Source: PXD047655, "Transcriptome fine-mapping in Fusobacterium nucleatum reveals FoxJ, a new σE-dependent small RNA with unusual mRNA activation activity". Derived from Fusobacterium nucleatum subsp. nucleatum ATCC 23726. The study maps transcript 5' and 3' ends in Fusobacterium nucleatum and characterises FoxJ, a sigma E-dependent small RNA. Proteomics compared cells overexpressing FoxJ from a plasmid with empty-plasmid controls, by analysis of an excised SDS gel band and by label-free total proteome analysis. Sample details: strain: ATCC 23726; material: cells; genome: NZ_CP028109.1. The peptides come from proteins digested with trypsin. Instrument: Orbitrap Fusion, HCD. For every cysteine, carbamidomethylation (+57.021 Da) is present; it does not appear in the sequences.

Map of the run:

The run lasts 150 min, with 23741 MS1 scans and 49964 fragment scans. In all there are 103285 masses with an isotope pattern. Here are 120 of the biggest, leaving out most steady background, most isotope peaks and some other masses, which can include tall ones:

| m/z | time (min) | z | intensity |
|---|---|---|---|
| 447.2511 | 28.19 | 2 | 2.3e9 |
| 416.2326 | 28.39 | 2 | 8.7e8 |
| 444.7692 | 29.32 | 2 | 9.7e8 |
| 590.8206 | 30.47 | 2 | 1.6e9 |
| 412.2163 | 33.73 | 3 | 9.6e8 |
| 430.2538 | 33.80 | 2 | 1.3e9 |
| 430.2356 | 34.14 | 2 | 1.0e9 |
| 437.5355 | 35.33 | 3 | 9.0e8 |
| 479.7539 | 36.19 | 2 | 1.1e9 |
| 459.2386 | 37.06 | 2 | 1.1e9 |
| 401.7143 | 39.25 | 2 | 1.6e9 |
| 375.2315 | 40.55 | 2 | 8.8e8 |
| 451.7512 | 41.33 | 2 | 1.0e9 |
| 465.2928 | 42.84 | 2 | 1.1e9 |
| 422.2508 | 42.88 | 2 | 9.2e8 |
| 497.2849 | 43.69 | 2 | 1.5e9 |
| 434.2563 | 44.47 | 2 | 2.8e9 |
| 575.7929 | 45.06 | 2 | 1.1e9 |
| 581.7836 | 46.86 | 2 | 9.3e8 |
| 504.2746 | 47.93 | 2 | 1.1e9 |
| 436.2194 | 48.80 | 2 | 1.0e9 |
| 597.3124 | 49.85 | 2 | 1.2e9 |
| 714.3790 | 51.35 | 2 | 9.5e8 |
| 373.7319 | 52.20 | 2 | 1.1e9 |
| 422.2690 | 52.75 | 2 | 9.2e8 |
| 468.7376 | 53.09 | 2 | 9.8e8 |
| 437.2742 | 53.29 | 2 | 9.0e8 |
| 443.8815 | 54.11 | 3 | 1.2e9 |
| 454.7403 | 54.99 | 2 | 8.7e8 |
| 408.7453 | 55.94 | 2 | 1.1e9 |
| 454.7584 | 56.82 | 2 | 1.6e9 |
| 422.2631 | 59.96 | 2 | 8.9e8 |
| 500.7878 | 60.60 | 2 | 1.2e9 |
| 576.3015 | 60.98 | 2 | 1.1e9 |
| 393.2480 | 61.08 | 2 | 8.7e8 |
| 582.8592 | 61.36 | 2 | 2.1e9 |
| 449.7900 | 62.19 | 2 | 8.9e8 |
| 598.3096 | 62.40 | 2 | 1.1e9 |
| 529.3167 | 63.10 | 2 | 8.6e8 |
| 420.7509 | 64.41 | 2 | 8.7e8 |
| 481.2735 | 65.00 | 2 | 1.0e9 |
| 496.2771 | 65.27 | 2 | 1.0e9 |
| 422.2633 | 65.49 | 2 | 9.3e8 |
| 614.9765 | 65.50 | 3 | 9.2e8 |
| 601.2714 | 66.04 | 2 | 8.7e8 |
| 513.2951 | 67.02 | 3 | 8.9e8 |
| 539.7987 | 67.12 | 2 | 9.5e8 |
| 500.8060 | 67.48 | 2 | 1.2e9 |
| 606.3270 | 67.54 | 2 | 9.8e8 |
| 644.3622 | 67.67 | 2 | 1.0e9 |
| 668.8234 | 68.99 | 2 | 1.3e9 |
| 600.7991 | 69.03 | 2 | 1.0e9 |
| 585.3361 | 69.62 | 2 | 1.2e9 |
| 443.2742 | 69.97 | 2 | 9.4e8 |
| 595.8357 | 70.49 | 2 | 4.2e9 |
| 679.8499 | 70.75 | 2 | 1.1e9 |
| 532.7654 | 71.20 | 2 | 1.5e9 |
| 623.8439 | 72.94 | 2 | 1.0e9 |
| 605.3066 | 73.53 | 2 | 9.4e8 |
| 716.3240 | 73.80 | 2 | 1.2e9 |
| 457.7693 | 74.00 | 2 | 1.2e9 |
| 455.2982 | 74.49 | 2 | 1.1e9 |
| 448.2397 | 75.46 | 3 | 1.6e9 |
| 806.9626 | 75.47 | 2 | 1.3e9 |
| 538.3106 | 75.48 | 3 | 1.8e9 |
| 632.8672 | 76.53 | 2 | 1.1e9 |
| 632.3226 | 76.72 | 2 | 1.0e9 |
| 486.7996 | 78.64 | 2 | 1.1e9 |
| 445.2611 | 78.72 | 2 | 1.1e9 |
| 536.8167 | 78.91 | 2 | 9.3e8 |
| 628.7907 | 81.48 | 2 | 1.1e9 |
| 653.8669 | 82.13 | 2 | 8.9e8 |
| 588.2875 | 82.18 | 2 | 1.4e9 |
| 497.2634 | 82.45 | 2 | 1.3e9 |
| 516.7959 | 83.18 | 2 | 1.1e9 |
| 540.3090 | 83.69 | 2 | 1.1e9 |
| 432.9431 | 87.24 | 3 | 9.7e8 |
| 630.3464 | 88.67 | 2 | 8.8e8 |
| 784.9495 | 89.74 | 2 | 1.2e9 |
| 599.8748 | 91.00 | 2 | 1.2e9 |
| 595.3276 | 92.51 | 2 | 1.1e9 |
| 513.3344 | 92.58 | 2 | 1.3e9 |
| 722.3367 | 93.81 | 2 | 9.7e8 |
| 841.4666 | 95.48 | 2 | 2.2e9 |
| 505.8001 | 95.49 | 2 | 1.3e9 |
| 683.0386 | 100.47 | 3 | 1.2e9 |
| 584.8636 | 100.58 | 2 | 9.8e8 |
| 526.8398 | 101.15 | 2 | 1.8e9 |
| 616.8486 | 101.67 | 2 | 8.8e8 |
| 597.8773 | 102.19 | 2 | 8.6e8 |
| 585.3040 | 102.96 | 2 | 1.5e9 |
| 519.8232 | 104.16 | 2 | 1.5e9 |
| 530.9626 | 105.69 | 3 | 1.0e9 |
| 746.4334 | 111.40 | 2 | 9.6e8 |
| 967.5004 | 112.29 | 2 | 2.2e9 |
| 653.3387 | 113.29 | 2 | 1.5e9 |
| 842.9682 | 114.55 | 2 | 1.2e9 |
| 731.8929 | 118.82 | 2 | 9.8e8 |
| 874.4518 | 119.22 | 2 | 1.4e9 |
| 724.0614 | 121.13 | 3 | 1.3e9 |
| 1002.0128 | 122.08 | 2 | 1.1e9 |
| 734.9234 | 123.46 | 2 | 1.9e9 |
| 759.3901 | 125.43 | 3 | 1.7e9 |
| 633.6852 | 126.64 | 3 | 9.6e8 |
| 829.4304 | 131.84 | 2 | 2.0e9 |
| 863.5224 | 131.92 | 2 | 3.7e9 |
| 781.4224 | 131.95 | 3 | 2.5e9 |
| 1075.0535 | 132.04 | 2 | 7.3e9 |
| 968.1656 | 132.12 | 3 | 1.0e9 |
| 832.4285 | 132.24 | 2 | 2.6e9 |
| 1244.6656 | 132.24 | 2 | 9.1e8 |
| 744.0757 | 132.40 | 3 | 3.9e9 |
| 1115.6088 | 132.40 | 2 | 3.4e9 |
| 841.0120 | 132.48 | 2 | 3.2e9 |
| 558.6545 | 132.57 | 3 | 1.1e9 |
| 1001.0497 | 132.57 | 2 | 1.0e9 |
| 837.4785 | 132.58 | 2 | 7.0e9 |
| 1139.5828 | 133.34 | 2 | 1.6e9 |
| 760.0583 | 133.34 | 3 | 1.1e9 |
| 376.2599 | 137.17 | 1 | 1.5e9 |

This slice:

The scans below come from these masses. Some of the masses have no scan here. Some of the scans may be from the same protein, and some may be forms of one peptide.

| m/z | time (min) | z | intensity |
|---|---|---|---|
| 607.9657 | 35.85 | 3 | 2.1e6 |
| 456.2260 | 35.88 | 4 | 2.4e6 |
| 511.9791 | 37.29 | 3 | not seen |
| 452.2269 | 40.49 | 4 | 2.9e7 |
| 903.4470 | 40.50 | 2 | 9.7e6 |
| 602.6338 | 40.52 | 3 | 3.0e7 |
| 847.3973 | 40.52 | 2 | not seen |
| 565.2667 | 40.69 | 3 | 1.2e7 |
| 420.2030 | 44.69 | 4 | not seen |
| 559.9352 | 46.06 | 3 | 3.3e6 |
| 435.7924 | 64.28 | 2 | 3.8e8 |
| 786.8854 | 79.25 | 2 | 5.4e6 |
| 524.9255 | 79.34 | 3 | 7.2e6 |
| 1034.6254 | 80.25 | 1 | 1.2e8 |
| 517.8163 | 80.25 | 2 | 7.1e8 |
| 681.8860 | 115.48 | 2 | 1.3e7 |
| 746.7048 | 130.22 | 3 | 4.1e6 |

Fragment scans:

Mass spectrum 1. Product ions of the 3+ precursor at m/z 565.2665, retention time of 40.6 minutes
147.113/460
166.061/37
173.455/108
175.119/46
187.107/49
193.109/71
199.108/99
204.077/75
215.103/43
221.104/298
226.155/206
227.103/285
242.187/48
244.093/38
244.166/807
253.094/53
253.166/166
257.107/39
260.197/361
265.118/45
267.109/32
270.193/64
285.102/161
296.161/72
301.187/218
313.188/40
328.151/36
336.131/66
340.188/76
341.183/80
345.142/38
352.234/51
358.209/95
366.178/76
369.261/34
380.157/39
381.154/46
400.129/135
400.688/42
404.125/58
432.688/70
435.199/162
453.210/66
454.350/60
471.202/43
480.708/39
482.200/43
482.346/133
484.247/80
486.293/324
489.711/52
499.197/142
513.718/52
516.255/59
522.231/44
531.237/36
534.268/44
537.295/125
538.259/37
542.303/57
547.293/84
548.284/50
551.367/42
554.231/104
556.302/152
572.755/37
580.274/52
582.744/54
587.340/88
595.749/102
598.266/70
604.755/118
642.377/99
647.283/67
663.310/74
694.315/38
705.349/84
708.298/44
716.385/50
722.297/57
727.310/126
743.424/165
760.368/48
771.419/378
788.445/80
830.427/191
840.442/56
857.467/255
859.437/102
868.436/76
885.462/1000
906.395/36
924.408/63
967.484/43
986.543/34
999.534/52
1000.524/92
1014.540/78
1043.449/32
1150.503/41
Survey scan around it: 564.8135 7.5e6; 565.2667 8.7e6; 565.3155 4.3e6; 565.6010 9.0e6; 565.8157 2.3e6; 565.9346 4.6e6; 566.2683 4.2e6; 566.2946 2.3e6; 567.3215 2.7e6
Matched peaks:
147.113: y(1)
260.197: y(2)
486.293: y(4)
221.104: b(2)-CH4SO
830.427: y(7)
435.199: b(4)-CH4SO
285.102: b(2)
499.197: b(4)
400.129: b(3)
727.310: b(6)
604.755: b(10)++
554.231: b(9)++
595.749: b(10)-H2O++
587.340: y(5)
705.349: y(12)++
484.247: y(8)++
366.178: VEH internal
340.188: PEL internal
663.310: b(6)-CH4SO
432.688: b(7)++
598.266: b(5)
336.131: b(3)-CH4SO
516.255: y(13)+++
489.711: b(8)++
716.385: y(6)
242.187: y(2)-H2O
381.154: EHN internal
534.268: b(5)-CH4SO
482.200: HNET internal
471.202: a(4)
967.484: y(8)
480.708: b(8)-H2O++
257.107: a(2)
345.142: NET internal
328.151: ETP internal
1043.449: b(9)-CH4SO
Top candidate: M[Oxidation]HDVVEHNETPELK (99%)
Source protein: Large ribosomal subunit protein uL30 (rpmD, Q8RIH4)
Apparently also in the isolation window: IRVICENPK/2 at m/z 564.81, with y(2) 244.166, b(2) 270.193, y(3) 358.209, b(3) 369.261, b(4) 482.346, b(5) 642.377, y(5) 647.283, y(6) 760.368, b(6) 771.419, y(7) 859.437, b(7) 885.462

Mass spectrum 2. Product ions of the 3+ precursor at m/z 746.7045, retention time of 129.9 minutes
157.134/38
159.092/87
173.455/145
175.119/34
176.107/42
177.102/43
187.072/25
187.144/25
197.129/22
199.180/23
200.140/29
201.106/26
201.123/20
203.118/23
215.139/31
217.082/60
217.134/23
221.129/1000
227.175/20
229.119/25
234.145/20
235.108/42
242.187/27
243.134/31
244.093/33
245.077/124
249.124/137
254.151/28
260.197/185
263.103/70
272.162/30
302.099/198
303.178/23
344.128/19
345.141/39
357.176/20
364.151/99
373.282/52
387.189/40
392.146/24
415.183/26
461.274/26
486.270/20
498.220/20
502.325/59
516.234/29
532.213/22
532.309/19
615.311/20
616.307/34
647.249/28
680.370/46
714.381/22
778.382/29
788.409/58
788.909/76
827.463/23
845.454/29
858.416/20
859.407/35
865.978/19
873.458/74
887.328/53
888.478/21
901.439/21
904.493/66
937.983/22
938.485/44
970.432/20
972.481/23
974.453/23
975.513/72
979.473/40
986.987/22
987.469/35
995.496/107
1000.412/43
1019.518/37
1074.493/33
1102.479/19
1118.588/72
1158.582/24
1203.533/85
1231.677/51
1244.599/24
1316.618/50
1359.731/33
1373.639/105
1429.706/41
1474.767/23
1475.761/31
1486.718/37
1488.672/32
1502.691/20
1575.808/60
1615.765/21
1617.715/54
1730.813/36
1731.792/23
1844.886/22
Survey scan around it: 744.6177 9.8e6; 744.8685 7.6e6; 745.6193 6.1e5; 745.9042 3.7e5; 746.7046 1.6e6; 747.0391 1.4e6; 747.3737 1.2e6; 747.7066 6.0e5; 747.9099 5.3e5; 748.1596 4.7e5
Matched peaks:
221.129: a(2)
302.099: DEG internal
260.197: y(2)
249.124: b(2)
245.077: DE internal
995.496: y(17)++
364.151: b(3)
788.909: y(13)++ isotope
873.458: y(15)++
1118.588: y(9)
263.103: FD internal
904.493: y(7)
217.082: TD internal
1575.808: y(13)
502.325: y(4)
788.409: y(13)++
373.282: y(3)
1231.677: y(10)
680.370: y(11)++
938.485: y(16)++ isotope
235.108: FD-CO internal
387.189: GITD internal
345.141: TDQ internal
1019.518: y(8)
244.093: DQ internal
1359.731: y(11)
243.134: EI internal
1475.761: y(12) isotope
215.139: IT internal
272.162: GIT internal
254.151: GIT-H2O internal
242.187: y(2)-H2O
415.183: DEGI internal
187.072: EG internal
187.144: y(3)++
392.146: FDE internal
199.180: IL-CO internal
1474.767: y(12)
937.983: y(16)++
197.129: IT-H2O internal
986.987: y(17)-NH3++
357.176: DQI internal
227.175: IL internal
Top candidate: TFDEGITDQIVDRMDEILK (99%)
Source protein: Amidohydrolase (HMPREF0397_0234, D5RAJ9)

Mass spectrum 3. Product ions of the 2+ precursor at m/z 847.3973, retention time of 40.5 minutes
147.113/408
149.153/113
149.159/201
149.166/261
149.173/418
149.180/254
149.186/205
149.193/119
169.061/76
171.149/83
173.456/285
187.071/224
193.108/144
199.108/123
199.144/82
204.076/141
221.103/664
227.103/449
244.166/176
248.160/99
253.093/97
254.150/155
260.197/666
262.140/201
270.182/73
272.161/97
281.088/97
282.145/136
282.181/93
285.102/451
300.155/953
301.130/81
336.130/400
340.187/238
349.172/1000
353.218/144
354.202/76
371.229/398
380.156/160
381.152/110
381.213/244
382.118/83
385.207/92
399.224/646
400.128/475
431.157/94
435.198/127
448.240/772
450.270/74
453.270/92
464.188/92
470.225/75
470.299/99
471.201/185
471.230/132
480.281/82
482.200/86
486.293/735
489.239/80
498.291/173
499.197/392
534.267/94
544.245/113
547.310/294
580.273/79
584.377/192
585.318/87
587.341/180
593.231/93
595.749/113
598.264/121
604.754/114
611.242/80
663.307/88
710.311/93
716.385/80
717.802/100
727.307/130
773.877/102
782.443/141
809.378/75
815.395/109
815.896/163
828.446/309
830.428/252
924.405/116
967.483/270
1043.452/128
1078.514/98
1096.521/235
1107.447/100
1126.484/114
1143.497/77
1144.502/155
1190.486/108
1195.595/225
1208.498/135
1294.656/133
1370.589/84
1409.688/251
Same neutral mass as scan 1, at another charge and at about the same time. Shared peaks include scan 1's b(10)++, y(1), y(2), y(4), y(5), y(6), y(7) and y(8).
Matched peaks:
486.293: y(4)
260.197: y(2)
221.103: b(2)-CH4SO
400.128: b(3)
285.102: b(2)
147.113: y(1)
336.130: b(3)-CH4SO
371.229: y(3)-H2O
499.197: b(4)
967.483: y(8)
830.428: y(7)
1409.688: y(12)
340.187: PEL internal
1096.521: y(9)
1195.595: y(10)
471.201: a(4)
587.341: y(5)
815.896: precursor-CH4SO++ isotope
1144.502: b(10)-CH4SO
1208.498: b(10)
1294.656: y(11)
727.307: b(6)
1043.452: b(9)-CH4SO
435.198: b(4)-CH4SO
598.264: b(5)
604.754: b(10)++
595.749: b(10)-H2O++
381.152: EHN internal
815.395: precursor-CH4SO++
1190.486: b(10)-H2O
773.877: y(13)++
1107.447: b(9)
717.802: b(12)++
1078.514: y(9)-H2O
534.267: b(5)-CH4SO
663.307: b(6)-CH4SO
482.200: HNET internal
1370.589: b(12)-CH4SO
382.118: b(3)-H2O
716.385: y(6)
Top candidate: M[Oxidation]HDVVEHNETPELK (99%)
Source protein: Large ribosomal subunit protein uL30 (rpmD, Q8RIH4)

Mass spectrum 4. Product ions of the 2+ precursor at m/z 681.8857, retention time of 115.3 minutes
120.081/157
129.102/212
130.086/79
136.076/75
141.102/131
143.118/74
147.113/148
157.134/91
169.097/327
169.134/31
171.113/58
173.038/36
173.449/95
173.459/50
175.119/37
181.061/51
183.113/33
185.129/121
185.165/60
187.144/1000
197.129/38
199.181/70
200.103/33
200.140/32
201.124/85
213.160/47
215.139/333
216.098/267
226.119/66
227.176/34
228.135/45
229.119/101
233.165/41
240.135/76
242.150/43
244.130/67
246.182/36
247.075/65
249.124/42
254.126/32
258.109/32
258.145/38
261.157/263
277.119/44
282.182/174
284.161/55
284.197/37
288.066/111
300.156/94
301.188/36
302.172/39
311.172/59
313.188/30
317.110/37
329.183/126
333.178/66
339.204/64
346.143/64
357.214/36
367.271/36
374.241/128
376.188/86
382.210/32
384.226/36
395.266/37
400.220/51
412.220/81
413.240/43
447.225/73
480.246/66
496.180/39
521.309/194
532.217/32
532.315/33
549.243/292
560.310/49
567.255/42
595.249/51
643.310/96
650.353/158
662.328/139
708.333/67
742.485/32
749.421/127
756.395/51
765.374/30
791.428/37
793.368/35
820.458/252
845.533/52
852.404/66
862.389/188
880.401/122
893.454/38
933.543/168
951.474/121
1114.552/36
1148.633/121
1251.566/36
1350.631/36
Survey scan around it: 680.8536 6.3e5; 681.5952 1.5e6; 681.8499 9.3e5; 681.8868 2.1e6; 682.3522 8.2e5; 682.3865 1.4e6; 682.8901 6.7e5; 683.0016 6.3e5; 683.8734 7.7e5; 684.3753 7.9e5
Matched peaks:
187.144: a(2)
215.139: b(2)
261.157: y(2)
820.458: y(7)
129.102: y(1)-H2O
521.309: y(4)
933.543: y(8)
650.353: y(5)
120.081: immonium F
147.113: y(1)
374.241: y(3)
749.421: y(6)
329.183: LSQ internal
1148.633: y(10)
300.156: AVE internal
376.188: VEF internal
412.220: b(4)-H2O
130.086: y(1)-NH3
447.225: AVEF internal
244.130: y(2)-NH3
311.172: LSQ-H2O internal
284.161: b(3)-H2O
400.220: SQLA internal
413.240: LAVE internal
302.172: b(3)
197.129: b(2)-H2O
284.197: LAV internal
357.214: y(3)-NH3
313.188: QLA internal
Top candidate: TLSQLAVEFLNK (99%)
Source protein: Amidohydrolase (HMPREF0397_0234, D5RAJ9)

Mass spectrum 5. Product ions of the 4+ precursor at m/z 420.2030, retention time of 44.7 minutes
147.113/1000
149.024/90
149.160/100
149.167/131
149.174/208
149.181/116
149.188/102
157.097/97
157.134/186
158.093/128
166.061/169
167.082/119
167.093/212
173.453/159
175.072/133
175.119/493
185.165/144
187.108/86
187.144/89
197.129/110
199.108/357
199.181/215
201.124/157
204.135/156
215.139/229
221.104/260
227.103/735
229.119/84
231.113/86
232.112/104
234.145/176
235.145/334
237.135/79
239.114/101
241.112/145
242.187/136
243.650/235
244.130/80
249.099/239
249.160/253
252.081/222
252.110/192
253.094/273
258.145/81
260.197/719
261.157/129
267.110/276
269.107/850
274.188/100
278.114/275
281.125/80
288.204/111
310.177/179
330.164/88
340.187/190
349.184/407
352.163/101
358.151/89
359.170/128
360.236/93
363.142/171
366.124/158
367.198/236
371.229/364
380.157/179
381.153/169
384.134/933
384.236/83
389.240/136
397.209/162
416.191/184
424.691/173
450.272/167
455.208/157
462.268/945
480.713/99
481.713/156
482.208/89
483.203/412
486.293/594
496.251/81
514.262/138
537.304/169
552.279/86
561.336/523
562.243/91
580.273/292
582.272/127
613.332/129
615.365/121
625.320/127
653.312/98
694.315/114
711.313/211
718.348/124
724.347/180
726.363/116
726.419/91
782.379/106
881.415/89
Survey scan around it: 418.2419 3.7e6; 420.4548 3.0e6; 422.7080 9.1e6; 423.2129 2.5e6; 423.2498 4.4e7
Compared with scan 1, this peptide measures about 15.99 Da lighter. Shared peaks include that scan's y(1), y(2) and y(4). Moved by the same mass: that scan's b(2) to 269.107, b(3) to 384.134, b(4) to 483.203, b(5) to 582.272, b(6) to 711.313.
Matched peaks:
147.113: y(1)
384.134: b(3)
269.107: b(2)
260.197: y(2)
486.293: y(4)
483.203: b(4)
371.229: y(3)-H2O
243.650: y(4)++
711.313: b(6)
340.187: PEL internal
424.691: b(7)++
363.142: EHN-H2O internal
381.153: EHN internal
366.124: b(3)-H2O
455.208: a(4)
481.713: b(8)++
241.112: a(2)
242.187: y(2)-H2O
389.240: y(3)
582.272: b(5)
352.163: HDV internal
Top candidate: MHDVVEHNETPELK (99%)
Source protein: Large ribosomal subunit protein uL30 (rpmD, Q8RIH4)

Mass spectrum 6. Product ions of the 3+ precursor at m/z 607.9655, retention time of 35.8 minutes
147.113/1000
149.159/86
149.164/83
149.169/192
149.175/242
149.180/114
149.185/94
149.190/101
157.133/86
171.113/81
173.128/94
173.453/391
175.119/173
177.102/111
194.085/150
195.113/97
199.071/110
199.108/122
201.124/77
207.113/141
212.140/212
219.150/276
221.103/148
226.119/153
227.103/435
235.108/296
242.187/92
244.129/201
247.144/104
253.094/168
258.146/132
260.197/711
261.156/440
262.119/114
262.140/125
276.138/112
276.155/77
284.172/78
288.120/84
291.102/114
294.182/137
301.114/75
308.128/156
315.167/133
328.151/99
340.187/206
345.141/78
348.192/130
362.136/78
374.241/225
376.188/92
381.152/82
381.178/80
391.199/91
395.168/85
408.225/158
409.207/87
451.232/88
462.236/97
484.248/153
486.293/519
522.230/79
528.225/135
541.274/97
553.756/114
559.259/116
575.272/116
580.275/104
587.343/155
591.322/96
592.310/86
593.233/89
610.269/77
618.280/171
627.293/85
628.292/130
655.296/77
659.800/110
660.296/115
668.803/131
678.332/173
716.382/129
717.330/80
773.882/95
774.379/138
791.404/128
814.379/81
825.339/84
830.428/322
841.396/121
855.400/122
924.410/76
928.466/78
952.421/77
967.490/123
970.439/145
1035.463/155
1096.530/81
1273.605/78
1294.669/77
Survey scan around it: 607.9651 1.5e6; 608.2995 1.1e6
Compared with scan 3, the neutral mass is about 128.09 Da heavier. Recurring here: scan 3's y(4), y(5), y(6), y(7), y(8), y(9), y(11) and y(13)++. Moved by the same mass, divided by the ion's charge: scan 3's b(3) to 528.225 (b(4) here), b(4) to 627.293 (b(5) here), b(6) to 855.400 (b(7) here), b(10)++ to 668.803 (b(11)++ here).
Matched peaks:
147.113: y(1)
260.197: y(2)
486.293: y(4)
830.428: y(7)
212.140: b(2)-CH4SO
340.187: PEL internal
618.280: b(10)++
587.343: y(5)
484.248: y(8)++
774.379: y(13)++ isotope
528.225: b(4)
668.803: b(11)++
716.382: y(6)
791.404: b(7)-CH4SO
967.490: y(8)
855.400: b(7)
660.296: b(11)-NH3++
553.756: b(9)++
276.138: b(2)
659.800: b(11)-H2O++
328.151: ETP internal
773.882: y(13)++
242.187: y(2)-H2O
451.232: HDVV internal
627.293: b(5)
381.152: EHN internal
1096.530: y(9)
717.330: b(12)++
928.466: b(8)-CH4SO
345.141: NET internal
1294.669: y(11)
610.269: b(5)-NH3
Top candidate: KM[Oxidation]HDVVEHNETPELK (99%)
Source protein: Large ribosomal subunit protein uL30 (rpmD, Q8RIH4)

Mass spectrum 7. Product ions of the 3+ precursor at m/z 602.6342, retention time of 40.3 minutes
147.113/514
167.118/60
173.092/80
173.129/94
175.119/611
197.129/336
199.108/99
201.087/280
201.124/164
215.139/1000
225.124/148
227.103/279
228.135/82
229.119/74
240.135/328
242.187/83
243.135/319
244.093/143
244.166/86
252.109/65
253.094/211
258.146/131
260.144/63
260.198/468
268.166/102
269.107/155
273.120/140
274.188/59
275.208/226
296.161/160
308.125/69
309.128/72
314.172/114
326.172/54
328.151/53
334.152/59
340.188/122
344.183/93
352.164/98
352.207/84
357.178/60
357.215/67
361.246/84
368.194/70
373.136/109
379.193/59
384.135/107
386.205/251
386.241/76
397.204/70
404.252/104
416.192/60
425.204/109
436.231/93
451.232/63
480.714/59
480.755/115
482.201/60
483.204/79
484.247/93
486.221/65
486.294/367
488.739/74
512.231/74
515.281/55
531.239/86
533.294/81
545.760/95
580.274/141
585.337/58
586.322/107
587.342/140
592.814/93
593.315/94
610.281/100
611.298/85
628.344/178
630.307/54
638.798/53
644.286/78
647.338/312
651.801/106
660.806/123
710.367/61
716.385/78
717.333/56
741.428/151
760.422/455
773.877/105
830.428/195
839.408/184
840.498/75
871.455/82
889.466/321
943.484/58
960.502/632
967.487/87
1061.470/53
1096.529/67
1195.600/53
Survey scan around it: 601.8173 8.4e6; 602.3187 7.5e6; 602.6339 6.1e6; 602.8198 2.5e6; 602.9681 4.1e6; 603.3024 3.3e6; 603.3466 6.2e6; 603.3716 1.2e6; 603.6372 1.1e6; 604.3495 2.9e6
Against scan 6, the neutral mass is about 15.99 Da lighter. The peaks in common include that scan's y(4), y(5), y(6), y(7), y(8), y(8)++, y(9) and y(13)++. Moved by the same mass, divided by the ion's charge: that scan's b(2) to 260.144, b(4) to 512.231, b(5) to 611.298, b(7) to 839.408, b(9)++ to 545.760.
Matched peaks:
147.113: y(1)
260.198: y(2)
486.294: y(4)
830.428: y(7)
839.408: b(7)
587.342: y(5)
660.806: b(11)++
340.188: PEL internal
314.172: DVV internal
384.135: MHD internal
651.801: b(11)-H2O++
773.877: y(13)++
610.281: b(10)++
352.164: HDV internal
545.760: b(9)++
484.247: y(8)++
967.487: y(8)
611.298: b(5)
242.187: y(2)-H2O
483.204: MHDV internal
716.385: y(6)
488.739: b(8)++
512.231: b(4)
397.204: b(3)
1096.529: y(9)
260.144: b(2)
451.232: HDVV internal
710.367: b(6)
482.201: HNET internal
379.193: b(3)-H2O
1195.600: y(10)
328.151: ETP internal
Top candidate: KMHDVVEHNETPELK (99%)
Source protein: Large ribosomal subunit protein uL30 (rpmD, Q8RIH4)

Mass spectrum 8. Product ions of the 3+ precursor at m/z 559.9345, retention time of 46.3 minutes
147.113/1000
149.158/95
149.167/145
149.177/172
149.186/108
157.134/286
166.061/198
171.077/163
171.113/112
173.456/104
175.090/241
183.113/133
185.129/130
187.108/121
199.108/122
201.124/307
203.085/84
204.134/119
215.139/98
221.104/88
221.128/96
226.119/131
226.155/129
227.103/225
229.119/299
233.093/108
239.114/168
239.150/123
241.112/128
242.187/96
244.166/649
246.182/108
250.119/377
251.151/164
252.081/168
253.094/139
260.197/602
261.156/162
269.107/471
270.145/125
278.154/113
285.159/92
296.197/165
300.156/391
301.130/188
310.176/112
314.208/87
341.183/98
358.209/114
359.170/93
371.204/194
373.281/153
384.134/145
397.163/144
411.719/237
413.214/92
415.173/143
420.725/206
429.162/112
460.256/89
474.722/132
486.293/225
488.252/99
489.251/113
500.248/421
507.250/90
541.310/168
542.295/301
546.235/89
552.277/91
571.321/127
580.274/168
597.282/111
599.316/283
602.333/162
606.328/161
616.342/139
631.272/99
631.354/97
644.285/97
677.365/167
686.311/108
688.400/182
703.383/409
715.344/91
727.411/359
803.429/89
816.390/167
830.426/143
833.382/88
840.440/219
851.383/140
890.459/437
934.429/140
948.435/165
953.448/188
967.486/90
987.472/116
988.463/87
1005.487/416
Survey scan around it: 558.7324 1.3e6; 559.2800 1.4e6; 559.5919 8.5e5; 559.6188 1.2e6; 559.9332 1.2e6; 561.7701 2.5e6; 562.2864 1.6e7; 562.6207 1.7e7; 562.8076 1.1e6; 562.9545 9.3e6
The same neutral mass as scan 5, at another charge, but 2 min later. The peaks in common include scan 5's b(2), b(3), y(1), y(2) and y(4).
Matched peaks:
147.113: y(1)
260.197: y(2)
269.107: b(2)
486.293: y(4)
384.134: b(3)
830.426: y(7)
241.112: a(2)
242.187: y(2)-H2O
967.486: y(8)
546.235: b(9)++
Top candidate: MHDVVEHNETPELK (99%)
Source protein: Large ribosomal subunit protein uL30 (rpmD, Q8RIH4)
Apparently also in the isolation window: VRDEVKPTDDELMK/3 at m/z 558.95, with y(2) 278.154, b(3) 371.204, b(4) 500.248, b(5) 599.316, b(6) 727.411, y(7) 851.383, y(8) 948.435

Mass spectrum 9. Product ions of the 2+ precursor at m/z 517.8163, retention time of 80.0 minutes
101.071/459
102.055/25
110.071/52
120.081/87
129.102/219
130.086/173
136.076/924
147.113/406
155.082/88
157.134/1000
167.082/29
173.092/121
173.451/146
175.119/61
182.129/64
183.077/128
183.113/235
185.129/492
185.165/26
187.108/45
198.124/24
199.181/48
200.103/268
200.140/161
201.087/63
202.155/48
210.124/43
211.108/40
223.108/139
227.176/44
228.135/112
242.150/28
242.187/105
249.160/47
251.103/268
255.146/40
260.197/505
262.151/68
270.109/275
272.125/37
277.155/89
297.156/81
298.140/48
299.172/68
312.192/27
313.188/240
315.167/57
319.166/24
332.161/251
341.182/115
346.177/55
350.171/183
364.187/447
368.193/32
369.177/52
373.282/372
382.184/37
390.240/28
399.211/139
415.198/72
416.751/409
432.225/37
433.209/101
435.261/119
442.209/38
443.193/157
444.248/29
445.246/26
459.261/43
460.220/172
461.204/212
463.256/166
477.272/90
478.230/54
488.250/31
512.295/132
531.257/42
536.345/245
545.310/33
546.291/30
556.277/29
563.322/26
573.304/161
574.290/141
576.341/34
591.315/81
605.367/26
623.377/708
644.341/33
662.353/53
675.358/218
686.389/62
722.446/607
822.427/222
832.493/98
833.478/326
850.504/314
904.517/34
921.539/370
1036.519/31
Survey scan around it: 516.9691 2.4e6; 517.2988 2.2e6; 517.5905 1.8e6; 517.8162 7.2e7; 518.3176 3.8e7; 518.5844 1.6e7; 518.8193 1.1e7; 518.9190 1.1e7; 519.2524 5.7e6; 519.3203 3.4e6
Matched peaks:
157.134: a(2)
136.076: immonium Y
623.377: y(5)
722.446: y(6)
260.197: y(2)
185.129: b(2)
101.071: immonium Q
364.187: SYL internal
416.751: y(7)-H2O++
147.113: y(1)
373.282: y(3)
921.539: y(8)
833.478: y(7)-NH3
850.504: y(7)
200.103: AQ internal
251.103: SY internal
332.161: VSY-H2O internal
536.345: y(4)
313.188: b(3)
129.102: y(1)-H2O
350.171: VSY internal
130.086: y(1)-NH3
463.256: VSYL internal
200.140: QV-CO internal
223.108: SY-CO internal
228.135: QV internal
242.187: y(2)-H2O
832.493: y(7)-H2O
477.272: SYLL internal
277.155: YL internal
297.156: QVS-H2O internal
299.172: AQV internal
315.167: QVS internal
346.177: SYL-H2O internal
478.230: QVSY internal
662.353: b(6)
199.181: LL-CO internal
249.160: YL-CO internal
187.108: VS internal
227.176: LL internal
904.517: y(8)-NH3
644.341: b(6)-H2O
390.240: YLL internal
312.192: y(5)++
605.367: y(5)-H2O
Top candidate: LAQVSYLLK (99%)
Source protein: Large ribosomal subunit protein uL30 (rpmD, Q8RIH4)

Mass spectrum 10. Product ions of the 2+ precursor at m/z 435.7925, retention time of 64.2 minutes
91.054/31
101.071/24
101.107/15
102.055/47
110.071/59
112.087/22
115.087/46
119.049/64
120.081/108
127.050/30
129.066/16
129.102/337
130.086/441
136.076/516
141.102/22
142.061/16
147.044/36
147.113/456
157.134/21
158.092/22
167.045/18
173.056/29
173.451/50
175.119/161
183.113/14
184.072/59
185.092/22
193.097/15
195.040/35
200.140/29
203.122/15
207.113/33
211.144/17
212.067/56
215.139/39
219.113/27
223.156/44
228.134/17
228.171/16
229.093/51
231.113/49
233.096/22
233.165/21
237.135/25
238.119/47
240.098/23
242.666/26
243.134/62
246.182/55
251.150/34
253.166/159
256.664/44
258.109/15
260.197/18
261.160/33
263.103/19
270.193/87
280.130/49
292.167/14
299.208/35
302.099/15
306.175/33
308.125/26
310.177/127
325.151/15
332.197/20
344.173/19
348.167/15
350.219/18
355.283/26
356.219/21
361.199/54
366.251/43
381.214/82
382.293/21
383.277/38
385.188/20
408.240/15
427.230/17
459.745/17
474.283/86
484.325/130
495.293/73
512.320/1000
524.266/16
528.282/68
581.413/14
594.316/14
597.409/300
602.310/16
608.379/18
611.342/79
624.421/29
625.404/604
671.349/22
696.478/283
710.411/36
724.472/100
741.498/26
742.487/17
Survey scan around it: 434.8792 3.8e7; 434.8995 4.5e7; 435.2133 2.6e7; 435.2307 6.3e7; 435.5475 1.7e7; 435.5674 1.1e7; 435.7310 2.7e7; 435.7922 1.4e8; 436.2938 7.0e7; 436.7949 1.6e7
Matched peaks:
512.320: b(4)
625.404: b(5)
147.113: y(1)
130.086: y(1)-NH3
129.102: y(1)-H2O
597.409: a(5)
696.478: a(6)
253.166: b(2)-NH3
484.325: a(4)
724.472: b(6)
270.193: b(2)
495.293: b(4)-NH3
243.134: IE internal
246.182: y(2)
102.055: immonium E
256.664: b(4)++
366.251: b(3)-NH3
215.139: IE-CO internal
383.277: b(3)
355.283: a(3)
112.087: immonium R-NH3
356.219: IEL internal
608.379: b(5)-NH3
228.171: y(2)-H2O
101.107: immonium K
Top candidate: LRIELVK (95%)
Source protein: Large ribosomal subunit protein uL30 (rpmD, Q8RIH4)

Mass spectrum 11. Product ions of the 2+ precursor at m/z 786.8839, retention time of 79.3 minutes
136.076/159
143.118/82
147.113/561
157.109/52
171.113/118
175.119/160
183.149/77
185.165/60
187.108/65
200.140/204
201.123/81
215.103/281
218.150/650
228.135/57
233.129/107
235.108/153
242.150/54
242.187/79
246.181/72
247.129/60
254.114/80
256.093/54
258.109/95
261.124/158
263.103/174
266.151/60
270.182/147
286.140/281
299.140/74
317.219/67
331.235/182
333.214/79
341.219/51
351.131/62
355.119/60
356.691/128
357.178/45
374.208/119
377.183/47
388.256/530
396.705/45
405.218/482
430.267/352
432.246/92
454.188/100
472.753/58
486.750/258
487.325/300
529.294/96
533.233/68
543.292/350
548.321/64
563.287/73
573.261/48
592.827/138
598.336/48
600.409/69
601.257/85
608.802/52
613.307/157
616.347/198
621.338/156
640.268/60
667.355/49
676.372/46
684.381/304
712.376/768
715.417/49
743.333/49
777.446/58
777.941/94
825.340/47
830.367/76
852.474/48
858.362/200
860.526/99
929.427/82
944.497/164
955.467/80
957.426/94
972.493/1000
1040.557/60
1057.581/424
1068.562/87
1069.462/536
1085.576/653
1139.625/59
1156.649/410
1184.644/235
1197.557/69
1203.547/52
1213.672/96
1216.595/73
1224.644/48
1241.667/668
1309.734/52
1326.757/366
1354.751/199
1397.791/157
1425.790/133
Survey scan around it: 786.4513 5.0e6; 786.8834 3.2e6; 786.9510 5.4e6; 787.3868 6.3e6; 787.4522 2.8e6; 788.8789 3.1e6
Matched peaks:
147.113: y(1)
430.267: y(4)
215.103: b(2)
286.140: b(3)
858.362: b(8)
616.347: y(5)
957.426: b(9)
929.427: a(9)
333.214: y(3)
830.367: a(8)
1216.595: y(10)
246.181: y(2)
187.108: a(2)
608.802: y(10)++
715.417: y(6)
598.336: y(5)-H2O
852.474: y(7)
357.178: b(4)
Top candidate: VDAAFGCHVWPSVK (90%)
Source protein: Amidohydrolase (HMPREF0397_0234, D5RAJ9)
Apparently also in the isolation window: RPGTSNVPYIVGLAK/2 at m/z 786.45, with y(2) 218.150, y(3) 331.235, y(4) 388.256, y(5) 487.325, y(6) 600.409, b(6) 613.307, b(7) 712.376, y(8) 860.526, b(9) 972.493, b(10) 1085.576, b(11) 1184.644, b(12) 1241.667, b(13) 1354.751, b(14) 1425.790

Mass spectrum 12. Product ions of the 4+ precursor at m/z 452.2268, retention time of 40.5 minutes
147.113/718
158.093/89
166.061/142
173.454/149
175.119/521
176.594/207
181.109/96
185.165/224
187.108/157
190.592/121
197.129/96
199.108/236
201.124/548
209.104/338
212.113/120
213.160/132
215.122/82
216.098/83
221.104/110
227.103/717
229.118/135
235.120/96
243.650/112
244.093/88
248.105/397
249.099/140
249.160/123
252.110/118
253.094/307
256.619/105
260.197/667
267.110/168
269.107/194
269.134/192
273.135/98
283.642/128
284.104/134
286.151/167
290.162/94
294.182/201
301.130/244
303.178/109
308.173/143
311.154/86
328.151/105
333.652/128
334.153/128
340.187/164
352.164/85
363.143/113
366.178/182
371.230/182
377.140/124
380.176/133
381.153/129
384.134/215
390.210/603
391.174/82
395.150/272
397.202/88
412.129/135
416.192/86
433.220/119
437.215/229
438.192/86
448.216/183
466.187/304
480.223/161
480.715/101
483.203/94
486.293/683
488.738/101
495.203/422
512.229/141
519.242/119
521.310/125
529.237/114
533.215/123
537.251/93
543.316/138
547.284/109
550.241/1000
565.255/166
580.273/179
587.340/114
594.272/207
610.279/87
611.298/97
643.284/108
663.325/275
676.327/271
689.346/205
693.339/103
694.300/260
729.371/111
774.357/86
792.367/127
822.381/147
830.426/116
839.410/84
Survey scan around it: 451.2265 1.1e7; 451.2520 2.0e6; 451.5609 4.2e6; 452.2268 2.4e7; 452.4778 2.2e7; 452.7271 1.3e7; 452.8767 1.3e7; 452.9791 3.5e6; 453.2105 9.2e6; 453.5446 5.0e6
Same neutral mass as scan 7, in a different charge state and at about the same time. The peaks in common include scan 7's b(7), b(8)++, b(10)++, y(1), y(2), y(4), y(5) and y(7).
Matched peaks:
147.113: y(1)
486.293: y(4)
260.197: y(2)
495.203: b(4)-NH3
248.105: b(4)-NH3++
199.108: b(3)++
384.134: MHD internal
594.272: b(5)-NH3
371.230: y(3)-H2O
366.178: y(9)+++
340.187: PEL internal
480.223: b(8)-NH3++
822.381: b(7)-NH3
512.229: b(4)
380.176: b(3)-NH3
381.153: EHN internal
190.592: b(3)-NH3++
830.426: y(7)
587.340: y(5)
363.143: EHN-H2O internal
243.650: y(4)++
256.619: b(4)++
328.151: ETP internal
693.339: b(6)-NH3
488.738: b(8)++
611.298: b(5)
483.203: MHDV internal
537.251: b(9)-NH3++
397.202: b(3)
610.279: b(10)++
352.164: HDV internal
839.410: b(7)
Top candidate: KMHDVVEHNETPELK (99%)
Source protein: Large ribosomal subunit protein uL30 (rpmD, Q8RIH4)
Apparently also in the isolation window: CPHAVELCSQR/3 at m/z 452.88, with y(1) 175.119, y(2) 303.178, y(3) 390.210, b(3) 395.150, b(4) 466.187, y(4) 550.241, b(5) 565.255, y(5) 663.325, b(6) 694.300, y(6) 792.367

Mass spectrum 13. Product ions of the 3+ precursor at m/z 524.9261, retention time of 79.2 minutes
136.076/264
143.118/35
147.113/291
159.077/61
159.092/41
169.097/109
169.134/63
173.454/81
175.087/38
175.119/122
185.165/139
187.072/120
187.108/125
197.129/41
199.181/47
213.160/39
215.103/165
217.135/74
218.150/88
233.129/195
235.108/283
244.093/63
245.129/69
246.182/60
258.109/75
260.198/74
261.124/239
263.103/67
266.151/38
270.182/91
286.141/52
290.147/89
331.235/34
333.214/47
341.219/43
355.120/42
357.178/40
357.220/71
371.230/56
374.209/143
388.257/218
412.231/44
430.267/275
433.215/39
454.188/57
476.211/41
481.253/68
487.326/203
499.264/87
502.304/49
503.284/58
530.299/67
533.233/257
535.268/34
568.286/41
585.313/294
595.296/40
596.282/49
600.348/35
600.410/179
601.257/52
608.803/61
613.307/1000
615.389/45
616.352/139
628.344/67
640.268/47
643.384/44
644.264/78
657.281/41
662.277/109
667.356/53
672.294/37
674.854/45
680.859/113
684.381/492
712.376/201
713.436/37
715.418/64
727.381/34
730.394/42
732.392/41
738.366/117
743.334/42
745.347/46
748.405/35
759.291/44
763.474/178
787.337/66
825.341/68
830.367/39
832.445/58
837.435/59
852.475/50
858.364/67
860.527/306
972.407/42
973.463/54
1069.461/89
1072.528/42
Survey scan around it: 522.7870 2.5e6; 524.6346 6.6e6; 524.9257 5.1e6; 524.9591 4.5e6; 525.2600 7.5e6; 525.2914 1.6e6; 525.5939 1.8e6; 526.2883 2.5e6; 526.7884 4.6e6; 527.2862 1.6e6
Same neutral mass as scan 11, at another charge and at about the same time. The peaks in common include scan 11's y(1), y(2), y(3), y(4), y(5), y(6), y(7) and y(10)++.
Matched peaks:
147.113: y(1)
430.267: y(4)
215.103: b(2)
616.352: y(5)
187.108: a(2)
858.364: b(8)
715.418: y(6)
608.803: y(10)++
246.182: y(2)
286.141: b(3)
852.475: y(7)
333.214: y(3)
159.092: immonium W
357.178: b(4)
830.367: a(8)
535.268: y(9)++
Top candidate: VDAAFGCHVWPSVK (90%)
Source protein: Amidohydrolase (HMPREF0397_0234, D5RAJ9)
Apparently also in the isolation window: RPGTSNVPYIVGLAK/3 at m/z 524.64, with y(2) 218.150, y(3) 331.235, y(4) 388.257, b(4) 412.231, y(5) 487.326, b(5) 499.264, y(6) 600.410, b(6) 613.307, b(7) 712.376, y(7) 763.474, y(8) 860.527

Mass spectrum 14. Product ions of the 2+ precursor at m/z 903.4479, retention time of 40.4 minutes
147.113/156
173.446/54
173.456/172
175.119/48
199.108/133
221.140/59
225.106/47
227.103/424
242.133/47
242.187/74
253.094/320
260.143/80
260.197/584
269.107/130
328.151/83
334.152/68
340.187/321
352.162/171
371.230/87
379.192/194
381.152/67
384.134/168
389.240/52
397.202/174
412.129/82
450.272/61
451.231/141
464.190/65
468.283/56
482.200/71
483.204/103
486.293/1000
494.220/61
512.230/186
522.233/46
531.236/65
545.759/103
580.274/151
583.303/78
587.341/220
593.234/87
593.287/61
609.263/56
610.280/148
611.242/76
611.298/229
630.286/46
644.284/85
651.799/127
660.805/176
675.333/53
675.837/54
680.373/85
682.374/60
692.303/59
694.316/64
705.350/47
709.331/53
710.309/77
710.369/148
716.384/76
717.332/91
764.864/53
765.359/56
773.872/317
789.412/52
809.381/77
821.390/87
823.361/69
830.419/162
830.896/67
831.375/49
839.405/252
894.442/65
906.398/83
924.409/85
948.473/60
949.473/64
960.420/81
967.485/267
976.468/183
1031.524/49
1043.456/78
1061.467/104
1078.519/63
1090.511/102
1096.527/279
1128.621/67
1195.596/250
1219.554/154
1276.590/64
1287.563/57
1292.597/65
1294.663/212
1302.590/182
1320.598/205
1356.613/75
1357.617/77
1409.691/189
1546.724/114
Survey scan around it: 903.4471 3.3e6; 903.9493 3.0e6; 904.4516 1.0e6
Same neutral mass as scan 7, at another charge and at about the same time. Recurring here: scan 7's y(2), y(4), y(5), y(6), y(7), y(8), y(9) and y(10).
Matched peaks:
486.293: y(4)
260.197: y(2)
227.103: PE internal
340.187: PEL internal
253.094: HD internal
1096.527: y(9)
967.485: y(8)
839.405: b(7)
1195.596: y(10)
611.298: b(5)
587.341: y(5)
1294.663: y(11)
1320.598: b(11)
379.192: b(3)-H2O
1409.691: y(12)
512.230: b(4)
976.468: b(8)
1302.590: b(11)-H2O
660.805: b(11)++
397.202: b(3)
352.162: HDV internal
384.134: MHD internal
830.419: y(7)
147.113: y(1)
1219.554: b(10)
710.369: b(6)
610.280: b(10)++
451.231: HDVV internal
199.108: TP internal
269.107: MH internal
651.799: b(11)-H2O++
483.204: MHDV internal
545.759: b(9)++
1090.511: b(9)
371.230: y(3)-H2O
328.151: ETP internal
260.143: b(2)
583.303: a(5)
716.384: y(6)
242.187: y(2)-H2O
482.200: HNET internal
381.152: EHN internal
894.442: precursor-H2O++
949.473: y(8)-H2O
1078.519: y(9)-H2O
494.220: b(4)-H2O
593.287: b(5)-H2O
682.374: a(6)
948.473: a(8)
765.359: y(13)-NH3++
468.283: y(4)-H2O
709.331: b(12)++
389.240: y(3)
705.350: y(12)++
242.133: b(2)-H2O
Top candidate: KMHDVVEHNETPELK (99%)
Source protein: Large ribosomal subunit protein uL30 (rpmD, Q8RIH4)

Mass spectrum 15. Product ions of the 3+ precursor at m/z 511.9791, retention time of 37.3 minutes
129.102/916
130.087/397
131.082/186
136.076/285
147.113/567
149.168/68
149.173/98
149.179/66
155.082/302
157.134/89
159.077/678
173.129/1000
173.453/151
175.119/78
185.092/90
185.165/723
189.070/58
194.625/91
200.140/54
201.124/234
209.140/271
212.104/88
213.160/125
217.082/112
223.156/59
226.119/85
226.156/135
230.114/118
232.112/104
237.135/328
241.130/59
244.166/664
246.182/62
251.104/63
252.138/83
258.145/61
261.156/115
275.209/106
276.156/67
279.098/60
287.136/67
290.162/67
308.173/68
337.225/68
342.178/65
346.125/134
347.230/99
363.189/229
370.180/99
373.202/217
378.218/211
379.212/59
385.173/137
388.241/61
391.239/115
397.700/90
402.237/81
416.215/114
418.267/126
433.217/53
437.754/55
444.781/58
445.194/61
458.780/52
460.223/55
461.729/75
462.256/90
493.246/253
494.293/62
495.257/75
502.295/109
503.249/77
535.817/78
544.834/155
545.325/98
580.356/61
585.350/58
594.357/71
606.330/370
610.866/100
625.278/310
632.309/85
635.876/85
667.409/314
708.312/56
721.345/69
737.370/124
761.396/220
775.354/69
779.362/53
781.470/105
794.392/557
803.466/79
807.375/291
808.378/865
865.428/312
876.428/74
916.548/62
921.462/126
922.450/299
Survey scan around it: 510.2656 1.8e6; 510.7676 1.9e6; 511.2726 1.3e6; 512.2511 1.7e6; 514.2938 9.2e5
Matched peaks:
173.129: a(2)
129.102: y(1)-H2O
147.113: y(1)
130.087: y(1)-NH3
667.409: y(12)++
201.124: b(2)
418.267: y(4)
502.295: b(9)++
610.866: y(11)++
347.230: y(3)
635.876: b(12)-H2O++
594.357: b(11)++
246.182: y(2)
585.350: b(11)-H2O++
Top candidate: SIIGRKPNHIATVK (99%)
Source protein: Large ribosomal subunit protein uL30 (rpmD, Q8RIH4)

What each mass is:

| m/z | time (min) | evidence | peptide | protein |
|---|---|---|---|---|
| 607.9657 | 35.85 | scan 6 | KM[Oxidation]HDVVEHNETPELK | rpmD |
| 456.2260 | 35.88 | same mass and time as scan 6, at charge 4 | KM[Oxidation]HDVVEHNETPELK | rpmD |
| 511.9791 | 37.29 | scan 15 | SIIGRKPNHIATVK | rpmD |
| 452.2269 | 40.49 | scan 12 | KMHDVVEHNETPELK | rpmD |
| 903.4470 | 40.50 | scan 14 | KMHDVVEHNETPELK | rpmD |
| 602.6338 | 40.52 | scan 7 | KMHDVVEHNETPELK | rpmD |
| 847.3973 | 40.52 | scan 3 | M[Oxidation]HDVVEHNETPELK | rpmD |
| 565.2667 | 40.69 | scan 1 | M[Oxidation]HDVVEHNETPELK | rpmD |
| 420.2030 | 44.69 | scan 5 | MHDVVEHNETPELK | rpmD |
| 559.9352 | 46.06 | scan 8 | MHDVVEHNETPELK | rpmD |
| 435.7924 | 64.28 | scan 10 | LRIELVK | rpmD |
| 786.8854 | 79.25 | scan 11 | VDAAFGCHVWPSVK | Amidohydrolase (D5RAJ9) |
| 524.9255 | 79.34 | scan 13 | VDAAFGCHVWPSVK | Amidohydrolase (D5RAJ9) |
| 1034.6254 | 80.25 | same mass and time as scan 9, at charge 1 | LAQVSYLLK | rpmD |
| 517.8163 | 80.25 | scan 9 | LAQVSYLLK | rpmD |
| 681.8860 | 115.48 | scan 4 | TLSQLAVEFLNK | Amidohydrolase (D5RAJ9) |
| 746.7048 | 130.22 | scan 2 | TFDEGITDQIVDRMDEILK | Amidohydrolase (D5RAJ9) |

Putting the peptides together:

- Scans 1, 3, 5, 6, 7, 8, 9, 10, 12, 14 and 15: 5 peptides of Large ribosomal subunit protein uL30 (rpmD, Q8RIH4). These scans cover residues 4-24, 30-44 and 47-55 of its 61 residues.
- Scans 2, 4, 11 and 13: 3 peptides of Amidohydrolase (HMPREF0397_0234, D5RAJ9). These scans cover residues 158-171, 262-280 and 382-393 of its 393 residues.